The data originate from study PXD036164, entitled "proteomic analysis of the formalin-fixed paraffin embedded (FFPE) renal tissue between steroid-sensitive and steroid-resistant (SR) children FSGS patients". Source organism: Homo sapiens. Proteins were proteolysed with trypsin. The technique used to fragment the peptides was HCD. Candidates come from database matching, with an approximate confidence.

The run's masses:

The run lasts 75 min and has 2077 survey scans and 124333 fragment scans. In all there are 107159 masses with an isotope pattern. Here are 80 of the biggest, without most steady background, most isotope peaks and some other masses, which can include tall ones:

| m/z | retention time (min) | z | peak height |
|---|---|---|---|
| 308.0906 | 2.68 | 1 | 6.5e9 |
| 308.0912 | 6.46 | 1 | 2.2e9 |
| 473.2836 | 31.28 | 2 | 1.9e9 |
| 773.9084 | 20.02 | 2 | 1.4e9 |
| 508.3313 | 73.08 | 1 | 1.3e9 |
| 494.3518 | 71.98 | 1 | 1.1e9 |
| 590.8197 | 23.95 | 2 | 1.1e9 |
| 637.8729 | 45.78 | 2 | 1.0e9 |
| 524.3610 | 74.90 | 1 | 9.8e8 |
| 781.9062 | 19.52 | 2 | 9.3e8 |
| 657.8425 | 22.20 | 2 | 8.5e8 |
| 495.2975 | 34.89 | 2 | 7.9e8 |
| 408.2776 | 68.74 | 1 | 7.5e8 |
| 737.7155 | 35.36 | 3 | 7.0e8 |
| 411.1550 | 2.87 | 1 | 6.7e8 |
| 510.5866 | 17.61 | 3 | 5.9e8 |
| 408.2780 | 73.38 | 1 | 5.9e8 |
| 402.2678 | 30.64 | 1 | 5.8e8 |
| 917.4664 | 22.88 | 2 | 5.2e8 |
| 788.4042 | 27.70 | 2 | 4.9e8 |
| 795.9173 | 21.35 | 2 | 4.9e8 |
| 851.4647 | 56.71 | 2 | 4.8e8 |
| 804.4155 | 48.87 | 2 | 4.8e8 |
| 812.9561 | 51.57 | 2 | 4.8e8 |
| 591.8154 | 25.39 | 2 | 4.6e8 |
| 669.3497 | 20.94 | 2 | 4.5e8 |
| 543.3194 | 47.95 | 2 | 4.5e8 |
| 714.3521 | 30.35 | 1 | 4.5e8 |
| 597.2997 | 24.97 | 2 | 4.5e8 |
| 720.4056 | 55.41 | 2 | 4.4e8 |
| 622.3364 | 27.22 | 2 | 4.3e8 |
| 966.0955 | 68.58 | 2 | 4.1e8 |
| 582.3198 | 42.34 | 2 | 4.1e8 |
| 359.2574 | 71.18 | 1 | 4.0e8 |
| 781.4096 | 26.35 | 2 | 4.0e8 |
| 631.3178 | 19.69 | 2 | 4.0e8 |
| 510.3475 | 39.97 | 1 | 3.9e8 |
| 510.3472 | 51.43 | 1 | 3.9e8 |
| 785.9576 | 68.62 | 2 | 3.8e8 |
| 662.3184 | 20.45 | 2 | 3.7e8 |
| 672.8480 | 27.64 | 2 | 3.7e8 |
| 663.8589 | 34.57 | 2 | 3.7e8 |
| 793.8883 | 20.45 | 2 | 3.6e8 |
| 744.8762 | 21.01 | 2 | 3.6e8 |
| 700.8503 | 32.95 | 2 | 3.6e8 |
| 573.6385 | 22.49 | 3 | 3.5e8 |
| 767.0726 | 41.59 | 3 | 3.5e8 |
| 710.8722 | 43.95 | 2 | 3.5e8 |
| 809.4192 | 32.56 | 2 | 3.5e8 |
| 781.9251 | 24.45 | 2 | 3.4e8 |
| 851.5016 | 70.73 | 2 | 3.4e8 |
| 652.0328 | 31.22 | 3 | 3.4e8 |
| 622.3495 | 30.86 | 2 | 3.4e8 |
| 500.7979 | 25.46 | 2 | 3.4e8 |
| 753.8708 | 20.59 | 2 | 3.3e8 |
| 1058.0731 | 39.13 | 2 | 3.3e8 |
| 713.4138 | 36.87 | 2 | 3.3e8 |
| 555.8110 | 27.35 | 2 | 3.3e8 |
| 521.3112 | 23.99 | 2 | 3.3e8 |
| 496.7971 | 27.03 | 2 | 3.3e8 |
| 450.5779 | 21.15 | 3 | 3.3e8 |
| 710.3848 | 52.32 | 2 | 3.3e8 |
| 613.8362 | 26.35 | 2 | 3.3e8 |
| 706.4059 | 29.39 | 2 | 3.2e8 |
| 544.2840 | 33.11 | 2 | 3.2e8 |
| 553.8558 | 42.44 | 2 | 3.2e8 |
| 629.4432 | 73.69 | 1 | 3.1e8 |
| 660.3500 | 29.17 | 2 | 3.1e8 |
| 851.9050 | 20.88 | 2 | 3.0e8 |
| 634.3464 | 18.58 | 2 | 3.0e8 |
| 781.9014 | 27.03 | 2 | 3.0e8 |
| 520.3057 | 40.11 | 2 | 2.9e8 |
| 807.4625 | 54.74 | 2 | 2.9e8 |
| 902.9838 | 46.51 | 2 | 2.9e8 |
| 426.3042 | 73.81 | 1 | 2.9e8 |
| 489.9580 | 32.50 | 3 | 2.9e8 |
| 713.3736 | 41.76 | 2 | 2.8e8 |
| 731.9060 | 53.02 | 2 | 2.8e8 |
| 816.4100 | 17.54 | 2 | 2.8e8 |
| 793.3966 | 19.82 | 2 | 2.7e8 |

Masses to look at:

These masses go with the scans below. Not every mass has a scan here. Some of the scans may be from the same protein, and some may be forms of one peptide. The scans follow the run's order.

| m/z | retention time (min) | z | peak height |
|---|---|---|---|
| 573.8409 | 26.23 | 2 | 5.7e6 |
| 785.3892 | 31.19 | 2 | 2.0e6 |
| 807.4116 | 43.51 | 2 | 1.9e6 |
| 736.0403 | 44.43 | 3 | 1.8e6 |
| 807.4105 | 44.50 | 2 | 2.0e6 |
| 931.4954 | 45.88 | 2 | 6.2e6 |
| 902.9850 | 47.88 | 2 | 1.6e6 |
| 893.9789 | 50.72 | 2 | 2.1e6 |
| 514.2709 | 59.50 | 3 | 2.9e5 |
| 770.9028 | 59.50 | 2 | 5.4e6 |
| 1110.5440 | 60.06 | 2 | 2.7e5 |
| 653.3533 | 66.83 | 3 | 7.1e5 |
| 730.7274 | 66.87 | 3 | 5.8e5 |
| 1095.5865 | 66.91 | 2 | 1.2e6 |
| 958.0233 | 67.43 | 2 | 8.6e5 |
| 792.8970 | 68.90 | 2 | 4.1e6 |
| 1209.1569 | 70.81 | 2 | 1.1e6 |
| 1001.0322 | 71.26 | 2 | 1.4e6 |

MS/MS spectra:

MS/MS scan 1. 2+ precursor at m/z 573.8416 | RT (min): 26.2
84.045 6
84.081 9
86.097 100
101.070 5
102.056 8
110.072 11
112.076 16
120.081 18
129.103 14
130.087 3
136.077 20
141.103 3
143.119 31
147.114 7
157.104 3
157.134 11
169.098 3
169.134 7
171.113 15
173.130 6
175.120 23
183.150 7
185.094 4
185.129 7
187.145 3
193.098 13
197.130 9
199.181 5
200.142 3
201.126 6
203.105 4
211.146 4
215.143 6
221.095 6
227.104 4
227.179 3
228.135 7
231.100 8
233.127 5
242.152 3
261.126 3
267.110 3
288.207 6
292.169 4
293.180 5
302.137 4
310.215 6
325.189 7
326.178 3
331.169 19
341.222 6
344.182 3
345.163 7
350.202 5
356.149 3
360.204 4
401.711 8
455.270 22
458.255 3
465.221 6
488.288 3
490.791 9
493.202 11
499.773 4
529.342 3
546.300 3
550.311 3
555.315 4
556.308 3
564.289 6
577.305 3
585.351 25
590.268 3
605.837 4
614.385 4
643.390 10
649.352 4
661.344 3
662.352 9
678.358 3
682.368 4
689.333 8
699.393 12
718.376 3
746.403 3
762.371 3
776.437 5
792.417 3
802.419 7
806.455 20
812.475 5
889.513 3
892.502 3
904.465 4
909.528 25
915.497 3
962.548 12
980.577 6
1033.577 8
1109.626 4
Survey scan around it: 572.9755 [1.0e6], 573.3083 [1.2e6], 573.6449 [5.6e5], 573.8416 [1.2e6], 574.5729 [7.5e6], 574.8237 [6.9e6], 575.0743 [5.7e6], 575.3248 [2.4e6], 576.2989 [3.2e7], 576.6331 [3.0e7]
Top candidate: LAK[+27.9949]YNQLLR (prob. 75%)
Identified fragments:
175.12  y1
288.21  y2
529.34  y4
643.39  y5
806.46  y6
962.55  y7
1033.58  y8
185.13  b2
341.22  b3
157.13  a2
84.05  immonium Q-NH3
86.10  immonium L/I
101.07  immonium Q
136.08  immonium Y

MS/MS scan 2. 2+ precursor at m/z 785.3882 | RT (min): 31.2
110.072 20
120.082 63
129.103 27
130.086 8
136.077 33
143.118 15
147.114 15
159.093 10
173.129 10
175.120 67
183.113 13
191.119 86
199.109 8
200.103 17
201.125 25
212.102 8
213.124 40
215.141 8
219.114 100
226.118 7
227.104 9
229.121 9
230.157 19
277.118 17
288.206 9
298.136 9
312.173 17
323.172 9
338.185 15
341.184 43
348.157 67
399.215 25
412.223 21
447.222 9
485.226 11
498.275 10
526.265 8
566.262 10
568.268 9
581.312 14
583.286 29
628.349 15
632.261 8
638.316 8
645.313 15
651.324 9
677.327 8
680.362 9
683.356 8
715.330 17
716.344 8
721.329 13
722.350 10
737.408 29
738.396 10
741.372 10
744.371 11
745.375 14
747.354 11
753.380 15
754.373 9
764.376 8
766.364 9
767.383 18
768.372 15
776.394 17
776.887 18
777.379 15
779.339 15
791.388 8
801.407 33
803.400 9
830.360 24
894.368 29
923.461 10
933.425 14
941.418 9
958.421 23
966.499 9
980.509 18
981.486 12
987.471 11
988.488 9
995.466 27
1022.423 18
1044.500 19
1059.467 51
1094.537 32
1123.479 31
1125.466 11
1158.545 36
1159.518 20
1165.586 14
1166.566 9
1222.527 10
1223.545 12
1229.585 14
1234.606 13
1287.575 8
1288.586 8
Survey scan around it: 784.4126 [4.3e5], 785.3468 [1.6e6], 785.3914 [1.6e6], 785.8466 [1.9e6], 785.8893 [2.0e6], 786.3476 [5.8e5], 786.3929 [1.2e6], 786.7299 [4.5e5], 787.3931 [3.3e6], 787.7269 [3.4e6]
Top candidate: [+27.9949]-LAQANGWGVM[+15.9949]VSHR (prob. 85%)
Identified fragments:
175.12  y1
312.17  y2
399.22  y3
498.28  y4
645.31  y5
744.37  y6
801.41  y7
987.47  y8
1044.50  y9
1158.55  y10
1229.59  y11
213.12  b2
341.18  b3
412.22  b4
526.27  b5
583.29  b6
737.41  y7-CH4SO
980.51  y9-CH4SO
1165.59  y11-CH4SO
323.17  b3-H2O
566.26  b6-NH3
110.07  immonium H
159.09  immonium W

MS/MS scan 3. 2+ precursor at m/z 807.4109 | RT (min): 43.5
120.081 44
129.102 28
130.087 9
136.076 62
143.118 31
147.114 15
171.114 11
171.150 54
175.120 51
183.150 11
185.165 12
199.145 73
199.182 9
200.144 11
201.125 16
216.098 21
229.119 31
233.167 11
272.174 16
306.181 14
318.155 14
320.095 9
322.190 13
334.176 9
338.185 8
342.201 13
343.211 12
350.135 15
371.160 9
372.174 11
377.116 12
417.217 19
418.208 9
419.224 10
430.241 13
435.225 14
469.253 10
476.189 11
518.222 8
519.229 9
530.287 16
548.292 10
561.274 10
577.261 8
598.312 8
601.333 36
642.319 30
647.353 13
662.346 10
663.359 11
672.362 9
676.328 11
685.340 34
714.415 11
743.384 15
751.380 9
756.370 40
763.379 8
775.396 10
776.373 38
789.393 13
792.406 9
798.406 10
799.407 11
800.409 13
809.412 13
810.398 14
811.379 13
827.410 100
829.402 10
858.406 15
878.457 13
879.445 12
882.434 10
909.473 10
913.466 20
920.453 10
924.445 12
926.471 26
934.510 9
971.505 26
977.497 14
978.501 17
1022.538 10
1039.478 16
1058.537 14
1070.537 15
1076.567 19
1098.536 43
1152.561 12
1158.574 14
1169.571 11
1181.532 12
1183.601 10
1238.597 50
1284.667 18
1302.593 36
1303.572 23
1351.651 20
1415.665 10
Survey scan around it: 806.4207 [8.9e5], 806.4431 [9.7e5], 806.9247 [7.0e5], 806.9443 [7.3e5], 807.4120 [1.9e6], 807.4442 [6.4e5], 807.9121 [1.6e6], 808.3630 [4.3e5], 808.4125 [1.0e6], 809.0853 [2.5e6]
Top candidate: VVIGM[+15.9949]D[+57.0215]VAASEFFR (prob. 75%)
Identified fragments:
175.12  y1
322.19  y2
469.25  y3
598.31  y4
685.34  y5
756.37  y6
827.41  y7
926.47  y8
1098.54  y9
1302.59  y11
1415.67  y12
199.15  b2
809.41  y7-H2O
810.40  y7-NH3
171.15  a2
798.41  precursor-H2O++
377.12  internal-GM[+15.9949]D[+57.0215]
417.22  internal-VIGM[+15.9949]
120.08  immonium F

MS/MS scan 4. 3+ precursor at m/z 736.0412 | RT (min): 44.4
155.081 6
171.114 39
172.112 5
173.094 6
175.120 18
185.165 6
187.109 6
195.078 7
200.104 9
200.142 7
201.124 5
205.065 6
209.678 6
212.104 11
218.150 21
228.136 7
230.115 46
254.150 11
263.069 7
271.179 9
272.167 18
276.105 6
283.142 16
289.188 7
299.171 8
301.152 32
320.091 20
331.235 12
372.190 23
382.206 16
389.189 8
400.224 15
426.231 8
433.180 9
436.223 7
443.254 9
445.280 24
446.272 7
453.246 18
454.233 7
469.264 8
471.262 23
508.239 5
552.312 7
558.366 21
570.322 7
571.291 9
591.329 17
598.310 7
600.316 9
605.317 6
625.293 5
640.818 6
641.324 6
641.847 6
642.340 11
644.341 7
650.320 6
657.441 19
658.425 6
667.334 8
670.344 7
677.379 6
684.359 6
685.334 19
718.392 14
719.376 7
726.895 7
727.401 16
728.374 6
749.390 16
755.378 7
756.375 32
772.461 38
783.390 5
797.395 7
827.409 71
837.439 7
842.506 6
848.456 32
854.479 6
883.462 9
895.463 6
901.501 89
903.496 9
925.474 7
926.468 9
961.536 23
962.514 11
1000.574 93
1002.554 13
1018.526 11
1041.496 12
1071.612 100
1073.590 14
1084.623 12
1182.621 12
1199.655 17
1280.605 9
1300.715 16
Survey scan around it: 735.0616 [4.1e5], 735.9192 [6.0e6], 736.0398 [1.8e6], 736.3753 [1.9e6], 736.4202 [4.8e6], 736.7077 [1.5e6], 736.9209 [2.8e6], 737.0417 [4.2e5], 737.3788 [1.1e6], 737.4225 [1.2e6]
Top candidate: none found

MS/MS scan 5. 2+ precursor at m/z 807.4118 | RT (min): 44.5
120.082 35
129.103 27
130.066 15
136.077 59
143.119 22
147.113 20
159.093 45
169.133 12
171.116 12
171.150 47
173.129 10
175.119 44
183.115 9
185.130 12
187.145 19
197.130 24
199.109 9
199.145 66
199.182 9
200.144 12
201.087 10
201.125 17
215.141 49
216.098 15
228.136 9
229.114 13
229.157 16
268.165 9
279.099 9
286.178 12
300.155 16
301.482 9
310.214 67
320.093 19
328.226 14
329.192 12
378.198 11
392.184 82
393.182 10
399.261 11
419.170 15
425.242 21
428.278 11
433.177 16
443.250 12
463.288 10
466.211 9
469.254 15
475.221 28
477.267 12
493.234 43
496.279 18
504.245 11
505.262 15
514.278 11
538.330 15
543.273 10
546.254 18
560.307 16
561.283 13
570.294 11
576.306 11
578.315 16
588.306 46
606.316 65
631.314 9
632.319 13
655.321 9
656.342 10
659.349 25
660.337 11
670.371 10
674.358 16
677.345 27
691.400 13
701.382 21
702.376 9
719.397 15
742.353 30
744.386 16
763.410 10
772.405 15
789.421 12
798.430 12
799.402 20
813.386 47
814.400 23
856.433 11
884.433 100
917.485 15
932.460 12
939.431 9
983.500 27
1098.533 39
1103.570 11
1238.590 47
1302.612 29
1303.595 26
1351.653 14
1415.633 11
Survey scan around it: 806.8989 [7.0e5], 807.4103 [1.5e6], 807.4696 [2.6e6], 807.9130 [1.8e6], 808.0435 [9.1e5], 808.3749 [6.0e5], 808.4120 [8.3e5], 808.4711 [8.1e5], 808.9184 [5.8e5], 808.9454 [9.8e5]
Top candidate: VVIGM[+15.9949]DVAASE[+57.0215]FFR (prob. 90%)
Identified fragments:
175.12  y1
469.25  y3
655.32  y4
742.35  y5
813.39  y6
884.43  y7
983.50  y8
1098.53  y9
199.15  b2
631.31  b6
1238.59  y11-CH4SO
171.15  a2
320.09  internal-GM[+15.9949]D
433.18  internal-IGM[+15.9949]D
120.08  immonium F

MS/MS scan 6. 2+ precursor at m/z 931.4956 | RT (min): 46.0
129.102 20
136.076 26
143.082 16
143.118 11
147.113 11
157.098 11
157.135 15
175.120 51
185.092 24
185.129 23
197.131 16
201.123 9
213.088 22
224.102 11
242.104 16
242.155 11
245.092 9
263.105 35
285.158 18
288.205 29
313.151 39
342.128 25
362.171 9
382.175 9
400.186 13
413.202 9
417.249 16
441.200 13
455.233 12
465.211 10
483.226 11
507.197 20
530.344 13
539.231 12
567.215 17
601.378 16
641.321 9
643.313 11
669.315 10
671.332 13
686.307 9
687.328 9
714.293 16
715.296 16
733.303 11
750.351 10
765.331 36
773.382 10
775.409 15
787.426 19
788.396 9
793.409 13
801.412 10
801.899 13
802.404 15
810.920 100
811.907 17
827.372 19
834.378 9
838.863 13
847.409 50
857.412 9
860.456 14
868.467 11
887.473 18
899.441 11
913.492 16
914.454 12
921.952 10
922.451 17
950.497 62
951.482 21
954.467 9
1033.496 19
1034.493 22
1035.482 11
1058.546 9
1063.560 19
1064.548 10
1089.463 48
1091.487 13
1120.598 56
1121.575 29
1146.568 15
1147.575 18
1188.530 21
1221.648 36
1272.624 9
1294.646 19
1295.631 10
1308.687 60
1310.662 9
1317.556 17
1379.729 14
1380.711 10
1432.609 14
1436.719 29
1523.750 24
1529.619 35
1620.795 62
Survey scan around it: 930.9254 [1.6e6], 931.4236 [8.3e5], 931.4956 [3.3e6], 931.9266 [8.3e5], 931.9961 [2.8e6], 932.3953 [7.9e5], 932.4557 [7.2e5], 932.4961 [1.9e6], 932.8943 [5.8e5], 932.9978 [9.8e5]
Top candidate: AAVPSGASTGIYE[+57.0215]ALELR (prob. 90%)
Identified fragments:
175.12  y1
288.21  y2
417.25  y3
601.38  y5
787.43  y6
950.50  y7
1063.56  y8
1120.60  y9
1221.65  y10
1308.69  y11
1379.73  y12
1436.72  y13
1523.75  y14
1620.80  y15
810.92  y15++
860.46  y16++
143.08  b2
641.32  b8
801.90  y15-H2O++
802.40  y15-NH3++
313.15  internal-PSGA
400.19  internal-PSGAS
136.08  immonium Y

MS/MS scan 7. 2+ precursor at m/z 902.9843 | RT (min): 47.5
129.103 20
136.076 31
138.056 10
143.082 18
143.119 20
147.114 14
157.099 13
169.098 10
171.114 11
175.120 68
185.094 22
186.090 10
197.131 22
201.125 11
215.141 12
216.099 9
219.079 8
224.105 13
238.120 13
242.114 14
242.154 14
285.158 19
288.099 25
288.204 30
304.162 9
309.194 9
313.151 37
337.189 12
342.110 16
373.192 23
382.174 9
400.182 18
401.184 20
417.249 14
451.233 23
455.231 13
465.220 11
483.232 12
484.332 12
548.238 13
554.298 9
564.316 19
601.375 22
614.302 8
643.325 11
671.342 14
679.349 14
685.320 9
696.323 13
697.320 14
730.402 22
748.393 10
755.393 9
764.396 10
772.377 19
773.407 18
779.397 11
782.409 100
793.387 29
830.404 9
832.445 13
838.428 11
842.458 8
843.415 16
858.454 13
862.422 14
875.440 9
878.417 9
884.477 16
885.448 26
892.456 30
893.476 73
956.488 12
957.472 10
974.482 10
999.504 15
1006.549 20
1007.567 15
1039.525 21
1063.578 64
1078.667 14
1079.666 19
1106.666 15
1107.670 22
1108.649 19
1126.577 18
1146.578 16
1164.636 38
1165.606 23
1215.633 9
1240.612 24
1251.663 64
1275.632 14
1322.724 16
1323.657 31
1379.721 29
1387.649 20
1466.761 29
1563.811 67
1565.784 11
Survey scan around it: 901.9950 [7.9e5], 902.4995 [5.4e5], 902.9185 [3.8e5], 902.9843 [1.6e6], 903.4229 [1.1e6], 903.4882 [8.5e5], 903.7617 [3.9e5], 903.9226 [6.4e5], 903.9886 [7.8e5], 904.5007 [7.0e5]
Compared with scan 6, the neutral mass is about 57.02 Da lighter. Shared peaks include that scan's b2, y1, y2, y3 and y5. Moved by the same mass: scan 6's y7 to 893.48, y8 to 1006.55, y9 to 1063.58, y10 to 1164.64, y11 to 1251.66.
Top candidate: AAVPSGASTGIYEALELR (prob. 99%)
Identified fragments:
175.12  y1
288.20  y2
417.25  y3
601.38  y5
893.48  y7
1006.55  y8
1063.58  y9
1164.64  y10
1251.66  y11
1379.72  y13
1466.76  y14
1563.81  y15
782.41  y15++
143.08  b2
242.15  b3
554.30  b7
1275.63  b14
773.41  y15-H2O++
858.45  y17-H2O++
216.10  internal-SGA
224.11  internal-PSG-H2O
242.11  internal-PSG
313.15  internal-PSGA
400.18  internal-PSGAS
136.08  immonium Y

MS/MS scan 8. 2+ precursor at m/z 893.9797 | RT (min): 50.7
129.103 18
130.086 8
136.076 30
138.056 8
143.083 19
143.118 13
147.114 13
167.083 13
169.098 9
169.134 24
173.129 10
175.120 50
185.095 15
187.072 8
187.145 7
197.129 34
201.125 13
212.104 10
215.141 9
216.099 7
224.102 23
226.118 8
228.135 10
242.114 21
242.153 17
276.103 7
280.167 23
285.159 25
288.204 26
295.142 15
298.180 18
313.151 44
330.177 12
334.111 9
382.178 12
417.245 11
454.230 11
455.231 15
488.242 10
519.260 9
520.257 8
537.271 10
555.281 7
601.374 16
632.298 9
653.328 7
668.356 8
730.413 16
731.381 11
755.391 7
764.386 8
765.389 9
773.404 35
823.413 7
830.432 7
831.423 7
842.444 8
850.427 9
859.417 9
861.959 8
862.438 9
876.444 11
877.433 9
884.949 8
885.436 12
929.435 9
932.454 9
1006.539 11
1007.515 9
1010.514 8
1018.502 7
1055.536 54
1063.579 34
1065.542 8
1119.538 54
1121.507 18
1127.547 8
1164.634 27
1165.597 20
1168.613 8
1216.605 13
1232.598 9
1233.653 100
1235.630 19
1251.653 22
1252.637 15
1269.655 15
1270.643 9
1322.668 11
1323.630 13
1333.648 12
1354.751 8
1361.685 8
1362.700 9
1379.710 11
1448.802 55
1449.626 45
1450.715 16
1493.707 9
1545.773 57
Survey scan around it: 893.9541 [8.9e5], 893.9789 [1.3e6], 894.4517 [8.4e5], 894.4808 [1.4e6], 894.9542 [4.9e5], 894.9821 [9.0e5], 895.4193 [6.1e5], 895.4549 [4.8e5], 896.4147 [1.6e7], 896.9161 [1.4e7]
Top candidate: unknown

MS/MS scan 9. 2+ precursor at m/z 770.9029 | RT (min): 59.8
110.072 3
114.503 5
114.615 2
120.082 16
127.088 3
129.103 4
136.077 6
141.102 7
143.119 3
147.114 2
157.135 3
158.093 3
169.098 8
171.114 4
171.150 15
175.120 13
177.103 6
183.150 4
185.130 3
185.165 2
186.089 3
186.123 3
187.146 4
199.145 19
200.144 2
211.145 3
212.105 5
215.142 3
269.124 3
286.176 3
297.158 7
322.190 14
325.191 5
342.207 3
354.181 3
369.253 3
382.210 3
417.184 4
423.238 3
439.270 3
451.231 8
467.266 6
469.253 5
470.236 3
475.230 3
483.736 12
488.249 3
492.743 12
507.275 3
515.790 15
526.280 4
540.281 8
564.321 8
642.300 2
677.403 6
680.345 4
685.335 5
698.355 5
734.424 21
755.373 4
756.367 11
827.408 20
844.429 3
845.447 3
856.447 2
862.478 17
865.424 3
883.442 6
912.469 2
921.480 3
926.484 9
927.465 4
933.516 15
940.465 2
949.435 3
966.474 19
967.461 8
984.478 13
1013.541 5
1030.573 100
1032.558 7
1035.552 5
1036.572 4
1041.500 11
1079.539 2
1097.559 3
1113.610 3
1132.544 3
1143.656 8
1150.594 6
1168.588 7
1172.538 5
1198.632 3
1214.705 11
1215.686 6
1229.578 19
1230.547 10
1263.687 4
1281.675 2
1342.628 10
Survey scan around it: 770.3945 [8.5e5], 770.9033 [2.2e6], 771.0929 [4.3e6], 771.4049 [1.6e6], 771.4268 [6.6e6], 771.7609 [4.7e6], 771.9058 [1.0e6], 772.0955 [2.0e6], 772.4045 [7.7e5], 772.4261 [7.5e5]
Against scan 5, this peptide measures about 73.02 Da lighter. Shared peaks include that scan's b2, y1 and y3.
Top candidate: VVIGMDVAASEFFR (prob. 99%)
Identified fragments:
175.12  y1
322.19  y2
469.25  y3
685.34  y5
756.37  y6
827.41  y7
926.48  y8
1041.50  y9
1172.54  y10
1229.58  y11
1342.63  y12
199.15  b2
369.25  b4
856.45  b9
158.09  y1-NH3
171.15  a2
417.18  internal-IGMD
120.08  immonium F

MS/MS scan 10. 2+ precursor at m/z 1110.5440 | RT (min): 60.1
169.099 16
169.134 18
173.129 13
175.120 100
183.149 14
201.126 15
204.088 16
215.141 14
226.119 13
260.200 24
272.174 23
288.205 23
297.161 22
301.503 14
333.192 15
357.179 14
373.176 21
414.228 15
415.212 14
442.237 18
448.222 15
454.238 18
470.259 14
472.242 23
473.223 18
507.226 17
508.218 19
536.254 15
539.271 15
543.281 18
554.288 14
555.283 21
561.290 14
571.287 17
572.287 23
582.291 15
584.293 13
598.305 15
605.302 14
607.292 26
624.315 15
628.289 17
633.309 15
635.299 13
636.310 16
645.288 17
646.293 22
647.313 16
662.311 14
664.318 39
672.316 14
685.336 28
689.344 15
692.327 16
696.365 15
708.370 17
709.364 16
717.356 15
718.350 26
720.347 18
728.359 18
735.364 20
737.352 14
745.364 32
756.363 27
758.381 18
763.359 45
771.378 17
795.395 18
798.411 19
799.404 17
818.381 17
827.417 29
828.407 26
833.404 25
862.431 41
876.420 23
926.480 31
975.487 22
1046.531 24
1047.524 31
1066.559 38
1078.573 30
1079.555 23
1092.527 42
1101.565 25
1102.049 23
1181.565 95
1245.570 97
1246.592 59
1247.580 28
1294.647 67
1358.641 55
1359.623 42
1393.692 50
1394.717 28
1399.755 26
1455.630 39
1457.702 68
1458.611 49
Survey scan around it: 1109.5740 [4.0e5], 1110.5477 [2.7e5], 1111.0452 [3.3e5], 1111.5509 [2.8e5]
Relative to scan 9, the neutral mass is about 679.28 Da heavier. Shared peaks include that scan's y1, y5, y6, y7 and y8.
Top candidate: AGYTDK[+27.9949]VVIGM[+15.9949]DVAASEFFR (prob. 65%); [+27.9949]-AGYTDKVVIGM[+15.9949]DVAASEFFR (prob. 15%)
The fragments leave the site open.
Identified fragments for the leading candidate:
175.12  y1
598.31  y4
685.34  y5
756.36  y6
827.42  y7
926.48  y8
1245.57  y11
1358.64  y12
1457.70  y13
1046.53  y18++
508.22  b5
763.36  b7
862.43  b8
1393.69  b13
876.42  b17++
1181.57  y11-CH4SO
1294.65  y12-CH4SO
720.35  y13-H2O++
646.29  b6-H2O
745.36  b7-H2O
1102.05  precursor-NH3++
357.18  internal-DVAA
373.18  internal-TDK[+27.9949]
472.24  internal-TDK[+27.9949]V

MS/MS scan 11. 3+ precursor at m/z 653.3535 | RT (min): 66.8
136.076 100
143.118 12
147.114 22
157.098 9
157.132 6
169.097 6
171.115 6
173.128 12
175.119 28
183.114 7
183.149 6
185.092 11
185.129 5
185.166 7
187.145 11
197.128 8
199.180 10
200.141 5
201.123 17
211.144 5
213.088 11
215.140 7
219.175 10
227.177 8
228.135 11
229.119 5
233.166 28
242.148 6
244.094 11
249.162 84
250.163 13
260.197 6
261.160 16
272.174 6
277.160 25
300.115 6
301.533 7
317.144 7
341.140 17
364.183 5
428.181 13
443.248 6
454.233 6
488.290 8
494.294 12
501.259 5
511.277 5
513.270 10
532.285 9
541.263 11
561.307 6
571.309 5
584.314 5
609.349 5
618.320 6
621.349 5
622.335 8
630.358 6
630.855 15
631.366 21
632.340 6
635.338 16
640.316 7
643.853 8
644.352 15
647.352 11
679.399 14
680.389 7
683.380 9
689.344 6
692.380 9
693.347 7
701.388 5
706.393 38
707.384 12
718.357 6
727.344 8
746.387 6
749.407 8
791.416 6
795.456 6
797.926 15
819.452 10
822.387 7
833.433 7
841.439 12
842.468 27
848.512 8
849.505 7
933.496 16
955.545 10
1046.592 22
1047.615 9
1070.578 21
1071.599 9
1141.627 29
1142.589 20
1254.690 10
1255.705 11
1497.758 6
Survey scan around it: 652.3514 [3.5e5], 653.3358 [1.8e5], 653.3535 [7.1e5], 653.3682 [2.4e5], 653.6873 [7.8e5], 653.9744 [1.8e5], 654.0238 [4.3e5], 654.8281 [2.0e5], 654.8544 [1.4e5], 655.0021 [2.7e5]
Top candidate: YISPDQLADLYK[+57.0215]SFIK (prob. 75%)
Identified fragments:
147.11  y1
260.20  y2
494.29  y4
679.40  y5
842.47  y6
955.55  y7
1070.58  y8
1141.63  y9
571.31  y9++
1254.69  y10
1497.76  y12
749.41  y12++
797.93  y13++
532.29  y13+++
841.44  y14++
364.18  b3
683.38  y11-NH3++
249.16  a2
647.35  precursor-H2O+++
300.12  internal-SPD
341.14  internal-PDQ
136.08  immonium Y

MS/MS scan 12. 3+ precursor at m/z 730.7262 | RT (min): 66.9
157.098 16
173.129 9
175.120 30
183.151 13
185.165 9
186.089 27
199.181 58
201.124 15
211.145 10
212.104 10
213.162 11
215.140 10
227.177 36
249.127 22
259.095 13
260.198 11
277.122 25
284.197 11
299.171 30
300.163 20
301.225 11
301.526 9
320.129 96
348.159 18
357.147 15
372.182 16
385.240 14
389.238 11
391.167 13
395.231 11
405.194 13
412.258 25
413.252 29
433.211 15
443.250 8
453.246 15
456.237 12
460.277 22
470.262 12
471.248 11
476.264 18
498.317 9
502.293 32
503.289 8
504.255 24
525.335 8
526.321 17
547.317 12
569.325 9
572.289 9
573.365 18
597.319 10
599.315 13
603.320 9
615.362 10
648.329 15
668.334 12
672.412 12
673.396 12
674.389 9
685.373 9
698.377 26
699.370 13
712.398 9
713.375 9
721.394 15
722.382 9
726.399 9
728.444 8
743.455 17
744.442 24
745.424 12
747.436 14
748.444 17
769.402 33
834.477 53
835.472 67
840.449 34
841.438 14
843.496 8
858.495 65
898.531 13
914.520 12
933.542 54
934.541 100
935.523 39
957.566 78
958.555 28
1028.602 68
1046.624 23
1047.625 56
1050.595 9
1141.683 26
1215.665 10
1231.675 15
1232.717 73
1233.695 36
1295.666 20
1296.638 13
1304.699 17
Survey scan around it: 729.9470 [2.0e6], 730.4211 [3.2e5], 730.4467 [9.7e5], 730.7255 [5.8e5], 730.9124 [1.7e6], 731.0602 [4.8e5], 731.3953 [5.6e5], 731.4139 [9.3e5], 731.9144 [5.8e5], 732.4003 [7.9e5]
Top candidate: EELVITPLPSGDVAATFQFR (prob. 90%)
Identified fragments:
175.12  y1
597.32  y4
698.38  y5
769.40  y6
840.45  y7
470.26  y8++
1295.67  y12
648.33  y12++
259.10  b2
372.18  b3
471.25  b4
685.37  b6
453.25  b4-H2O
443.25  a4
Apparently also in the isolation window: LIGQIVSSITASLR, charge 2, m/z 729.44; its peaks: b2 227.18, b3 284.20, b4 412.26, y8 834.48, y9 933.54, y10 1046.62

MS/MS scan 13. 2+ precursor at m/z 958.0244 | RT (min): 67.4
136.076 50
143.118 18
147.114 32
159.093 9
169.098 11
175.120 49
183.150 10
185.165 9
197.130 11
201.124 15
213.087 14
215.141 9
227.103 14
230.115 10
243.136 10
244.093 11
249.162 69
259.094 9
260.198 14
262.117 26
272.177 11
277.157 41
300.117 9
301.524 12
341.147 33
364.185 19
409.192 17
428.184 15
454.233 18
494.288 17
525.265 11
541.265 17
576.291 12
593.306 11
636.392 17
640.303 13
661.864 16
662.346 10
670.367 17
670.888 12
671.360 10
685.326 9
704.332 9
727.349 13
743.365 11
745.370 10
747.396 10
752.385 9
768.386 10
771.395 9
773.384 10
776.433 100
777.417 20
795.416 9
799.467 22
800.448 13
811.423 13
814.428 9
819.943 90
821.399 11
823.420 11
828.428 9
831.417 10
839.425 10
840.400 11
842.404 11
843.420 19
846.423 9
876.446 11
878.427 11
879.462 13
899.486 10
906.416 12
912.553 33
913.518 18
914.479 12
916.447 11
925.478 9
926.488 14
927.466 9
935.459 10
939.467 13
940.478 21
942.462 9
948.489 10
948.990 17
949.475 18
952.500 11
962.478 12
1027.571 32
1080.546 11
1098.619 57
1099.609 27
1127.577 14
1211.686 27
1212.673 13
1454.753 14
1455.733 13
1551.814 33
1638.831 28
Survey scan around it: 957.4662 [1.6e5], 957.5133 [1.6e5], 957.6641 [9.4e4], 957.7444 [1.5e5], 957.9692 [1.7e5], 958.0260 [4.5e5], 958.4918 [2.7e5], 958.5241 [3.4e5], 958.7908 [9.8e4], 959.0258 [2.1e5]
Top candidate: YISPDQLADLYK[+14.0157]SFIK (prob. 85%)
Identified fragments:
147.11  y1
260.20  y2
494.29  y4
799.47  y6
912.55  y7
1027.57  y8
1098.62  y9
1211.69  y10
1551.81  y13
776.43  y13++
819.94  y14++
277.16  b2
364.19  b3
704.33  b6
828.43  b14++
661.86  y11-NH3++
811.42  y14-NH3++
1638.83  b14-NH3
876.45  b15-NH3++
249.16  a2
201.12  internal-IS
213.09  internal-PD
244.09  internal-DQ
300.12  internal-SPD
341.15  internal-PDQ
454.23  internal-PDQL
525.27  internal-PDQLA
136.08  immonium Y

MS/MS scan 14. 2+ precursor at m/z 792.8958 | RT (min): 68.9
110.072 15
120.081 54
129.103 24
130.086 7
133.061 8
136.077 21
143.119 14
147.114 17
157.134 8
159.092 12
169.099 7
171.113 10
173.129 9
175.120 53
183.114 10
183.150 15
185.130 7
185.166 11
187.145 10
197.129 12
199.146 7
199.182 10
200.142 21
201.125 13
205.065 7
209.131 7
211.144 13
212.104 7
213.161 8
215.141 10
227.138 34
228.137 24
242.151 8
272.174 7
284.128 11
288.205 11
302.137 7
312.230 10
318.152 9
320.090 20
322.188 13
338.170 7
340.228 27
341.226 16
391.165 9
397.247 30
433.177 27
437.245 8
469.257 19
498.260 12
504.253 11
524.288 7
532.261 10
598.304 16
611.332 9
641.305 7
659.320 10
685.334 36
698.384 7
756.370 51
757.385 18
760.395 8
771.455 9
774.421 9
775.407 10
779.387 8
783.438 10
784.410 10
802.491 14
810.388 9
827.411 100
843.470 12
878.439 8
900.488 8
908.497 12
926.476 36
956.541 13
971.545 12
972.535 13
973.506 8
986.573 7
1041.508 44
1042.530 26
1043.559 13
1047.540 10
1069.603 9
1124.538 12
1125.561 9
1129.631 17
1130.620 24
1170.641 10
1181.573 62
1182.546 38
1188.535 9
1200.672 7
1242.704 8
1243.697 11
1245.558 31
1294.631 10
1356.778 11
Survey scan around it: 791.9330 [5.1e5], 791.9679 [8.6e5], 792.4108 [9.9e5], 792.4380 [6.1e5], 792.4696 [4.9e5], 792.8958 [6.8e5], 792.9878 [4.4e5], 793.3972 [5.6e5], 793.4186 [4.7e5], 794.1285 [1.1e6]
Compared with scan 9, the neutral mass is about 43.99 Da heavier. Recurring here: that scan's y1, y2, y3, y5, y6, y7, y8 and y9.
Top candidate: [+27.9949]-VVIGM[+15.9949]DVAASEFFR (prob. 85%)
Identified fragments:
175.12  y1
322.19  y2
469.26  y3
598.30  y4
685.33  y5
756.37  y6
827.41  y7
926.48  y8
1041.51  y9
1188.54  y10
1245.56  y11
227.14  b2
340.23  b3
397.25  b4
810.39  y7-NH3
1124.54  y10-CH4SO
209.13  b2-H2O
641.31  b6-H2O
199.15  a2
312.23  a3
242.15  internal-VAA
320.09  internal-GM[+15.9949]D
433.18  internal-IGM[+15.9949]D
120.08  immonium F

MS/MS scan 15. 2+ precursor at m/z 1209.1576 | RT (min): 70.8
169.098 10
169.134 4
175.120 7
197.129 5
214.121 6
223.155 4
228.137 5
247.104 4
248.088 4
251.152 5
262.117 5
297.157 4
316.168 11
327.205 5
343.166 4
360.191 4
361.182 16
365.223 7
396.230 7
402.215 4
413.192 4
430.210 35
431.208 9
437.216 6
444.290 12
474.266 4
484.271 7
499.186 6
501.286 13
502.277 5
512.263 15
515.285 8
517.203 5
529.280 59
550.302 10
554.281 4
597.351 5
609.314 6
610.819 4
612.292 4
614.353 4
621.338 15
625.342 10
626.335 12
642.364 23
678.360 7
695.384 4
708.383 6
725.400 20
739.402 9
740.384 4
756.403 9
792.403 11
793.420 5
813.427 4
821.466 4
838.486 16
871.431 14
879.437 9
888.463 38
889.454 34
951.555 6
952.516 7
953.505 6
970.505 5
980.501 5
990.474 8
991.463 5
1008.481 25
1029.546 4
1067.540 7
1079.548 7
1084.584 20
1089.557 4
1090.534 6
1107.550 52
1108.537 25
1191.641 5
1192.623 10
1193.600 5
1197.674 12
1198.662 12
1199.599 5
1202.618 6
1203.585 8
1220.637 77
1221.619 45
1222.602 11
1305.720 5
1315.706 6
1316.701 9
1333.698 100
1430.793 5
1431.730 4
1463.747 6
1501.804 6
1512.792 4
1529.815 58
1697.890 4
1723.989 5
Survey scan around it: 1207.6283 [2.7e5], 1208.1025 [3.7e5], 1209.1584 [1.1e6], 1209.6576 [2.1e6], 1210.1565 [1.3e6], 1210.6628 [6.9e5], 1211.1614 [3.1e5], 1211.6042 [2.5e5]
Top candidate: HIADLAGNSEVILPVPAFNVINGG (prob. 99%)
Identified fragments:
247.10  y3
360.19  y4
888.46  y9
1084.58  y11
1197.67  y12
251.15  b2
437.22  b4
550.30  b5
621.34  b6
678.36  b7
792.40  b8
879.44  b9
1008.48  b10
1107.55  b11
1220.64  b12
610.82  b12++
343.17  y4-NH3
871.43  y9-NH3
970.51  y10-NH3
990.47  b10-H2O
991.46  b10-NH3
1090.53  b11-NH3
1202.62  b12-H2O
1315.71  b13-H2O
1316.70  b13-NH3
223.16  a2
1079.55  a11
169.10  internal-PA
169.13  internal-PV-CO
197.13  internal-PV
214.12  internal-NV
228.14  internal-IN
262.12  internal-FN
316.17  internal-PAF
327.21  internal-NVI
365.22  internal-PVPA
430.21  internal-PAFN
529.28  internal-PAFNV
626.34  internal-PVPAFN
642.36  internal-PAFNVI

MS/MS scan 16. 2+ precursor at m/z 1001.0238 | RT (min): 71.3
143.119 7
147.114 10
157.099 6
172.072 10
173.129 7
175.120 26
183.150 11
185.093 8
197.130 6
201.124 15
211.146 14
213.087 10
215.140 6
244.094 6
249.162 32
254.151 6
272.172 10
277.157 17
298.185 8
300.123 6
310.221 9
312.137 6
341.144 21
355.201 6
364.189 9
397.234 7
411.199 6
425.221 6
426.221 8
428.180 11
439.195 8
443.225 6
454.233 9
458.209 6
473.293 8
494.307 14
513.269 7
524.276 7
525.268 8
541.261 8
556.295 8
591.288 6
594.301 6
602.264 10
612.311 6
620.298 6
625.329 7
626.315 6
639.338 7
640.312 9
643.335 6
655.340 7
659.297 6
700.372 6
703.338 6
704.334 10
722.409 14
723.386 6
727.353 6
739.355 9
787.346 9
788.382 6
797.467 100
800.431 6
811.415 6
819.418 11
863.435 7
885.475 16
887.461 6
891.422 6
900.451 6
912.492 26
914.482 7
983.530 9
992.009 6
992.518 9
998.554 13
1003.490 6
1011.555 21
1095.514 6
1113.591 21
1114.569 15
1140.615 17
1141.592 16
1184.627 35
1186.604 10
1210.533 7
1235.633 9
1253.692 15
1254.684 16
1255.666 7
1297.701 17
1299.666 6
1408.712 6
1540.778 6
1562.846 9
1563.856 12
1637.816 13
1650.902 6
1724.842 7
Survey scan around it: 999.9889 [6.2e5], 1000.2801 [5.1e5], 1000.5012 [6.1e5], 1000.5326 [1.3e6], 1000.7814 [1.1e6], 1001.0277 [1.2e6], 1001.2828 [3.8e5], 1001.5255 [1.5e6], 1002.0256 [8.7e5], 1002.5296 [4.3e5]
Compared with scan 13, the neutral mass is about 86.00 Da heavier. Recurring here: scan 13's b2, b3, b6 and y1. Shifted by that mass: scan 13's y6 to 885.48, y7 to 998.55, y8 to 1113.59, y9 to 1184.63, y10 to 1297.70.
Top candidate: YISPDQLADLYK[+100.0160]SFIK (prob. 90%)
Identified fragments:
147.11  y1
722.41  y5
885.48  y6
998.55  y7
1113.59  y8
1184.63  y9
1297.70  y10
1540.78  y12
1637.82  y13
819.42  y13++
1724.84  y14
277.16  b2
364.19  b3
704.33  b6
1003.49  b9
1408.71  y11-NH3
443.23  b4-H2O
249.16  a2
992.01  precursor-H2O++
992.52  precursor-NH3++
300.12  internal-SPD
341.14  internal-PDQ
428.18  internal-SPDQ
454.23  internal-PDQL
525.27  internal-PDQLA
620.30  internal-DLYK[+100.0160]

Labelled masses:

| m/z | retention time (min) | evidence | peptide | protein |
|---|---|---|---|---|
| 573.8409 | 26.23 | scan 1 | LAK[+27.9949]YNQLLR (uncertain) | ENO1, if the peptide is right |
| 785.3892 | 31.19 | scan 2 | [+27.9949]-LAQANGWGVM[+15.9949]VSHR | ENO1 |
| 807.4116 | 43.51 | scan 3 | VVIGM[+15.9949]D[+57.0215]VAASEFFR (uncertain) | ENO1, if the peptide is right |
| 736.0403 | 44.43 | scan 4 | not assigned | - |
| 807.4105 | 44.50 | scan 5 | VVIGM[+15.9949]DVAASE[+57.0215]FFR | ENO1 |
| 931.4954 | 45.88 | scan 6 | AAVPSGASTGIYE[+57.0215]ALELR | ENO1 (or a close relative) |
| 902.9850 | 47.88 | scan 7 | AAVPSGASTGIYEALELR | ENO1 (or a close relative) |
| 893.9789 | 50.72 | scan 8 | not assigned | - |
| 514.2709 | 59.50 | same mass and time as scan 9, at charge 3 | VVIGMDVAASEFFR | ENO1 |
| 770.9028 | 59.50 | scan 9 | VVIGMDVAASEFFR | ENO1 |
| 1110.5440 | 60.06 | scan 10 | AGYTDK[+27.9949]VVIGM[+15.9949]DVAASEFFR (uncertain) | ENO1, if the peptide is right |
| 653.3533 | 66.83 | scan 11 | YISPDQLADLYK[+57.0215]SFIK (uncertain) | ENO1, if the peptide is right |
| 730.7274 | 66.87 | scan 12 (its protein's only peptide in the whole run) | EELVITPLPSGDVAATFQFR | PIGT (rests on one peptide) |
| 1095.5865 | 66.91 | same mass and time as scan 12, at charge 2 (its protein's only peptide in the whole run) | EELVITPLPSGDVAATFQFR | PIGT (rests on one peptide) |
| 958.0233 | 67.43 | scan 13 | YISPDQLADLYK[+14.0157]SFIK | ENO1 |
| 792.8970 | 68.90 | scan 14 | [+27.9949]-VVIGM[+15.9949]DVAASEFFR | ENO1 |
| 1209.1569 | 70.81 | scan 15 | HIADLAGNSEVILPVPAFNVINGG | ENO1 |
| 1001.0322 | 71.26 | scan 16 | YISPDQLADLYK[+100.0160]SFIK | ENO1 |

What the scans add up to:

- Scans 2, 5, 6, 7, 9, 13, 14, 15 and 16: 5 peptides of Alpha-enolase (ENO1, P06733). These scans cover residues 33-50, 133-156, 240-253, 270-285 and 359-372 of its 434 residues. 1 of the peptides could also come from a close relative. Scans 1, 3, 10 and 11 may belong here too.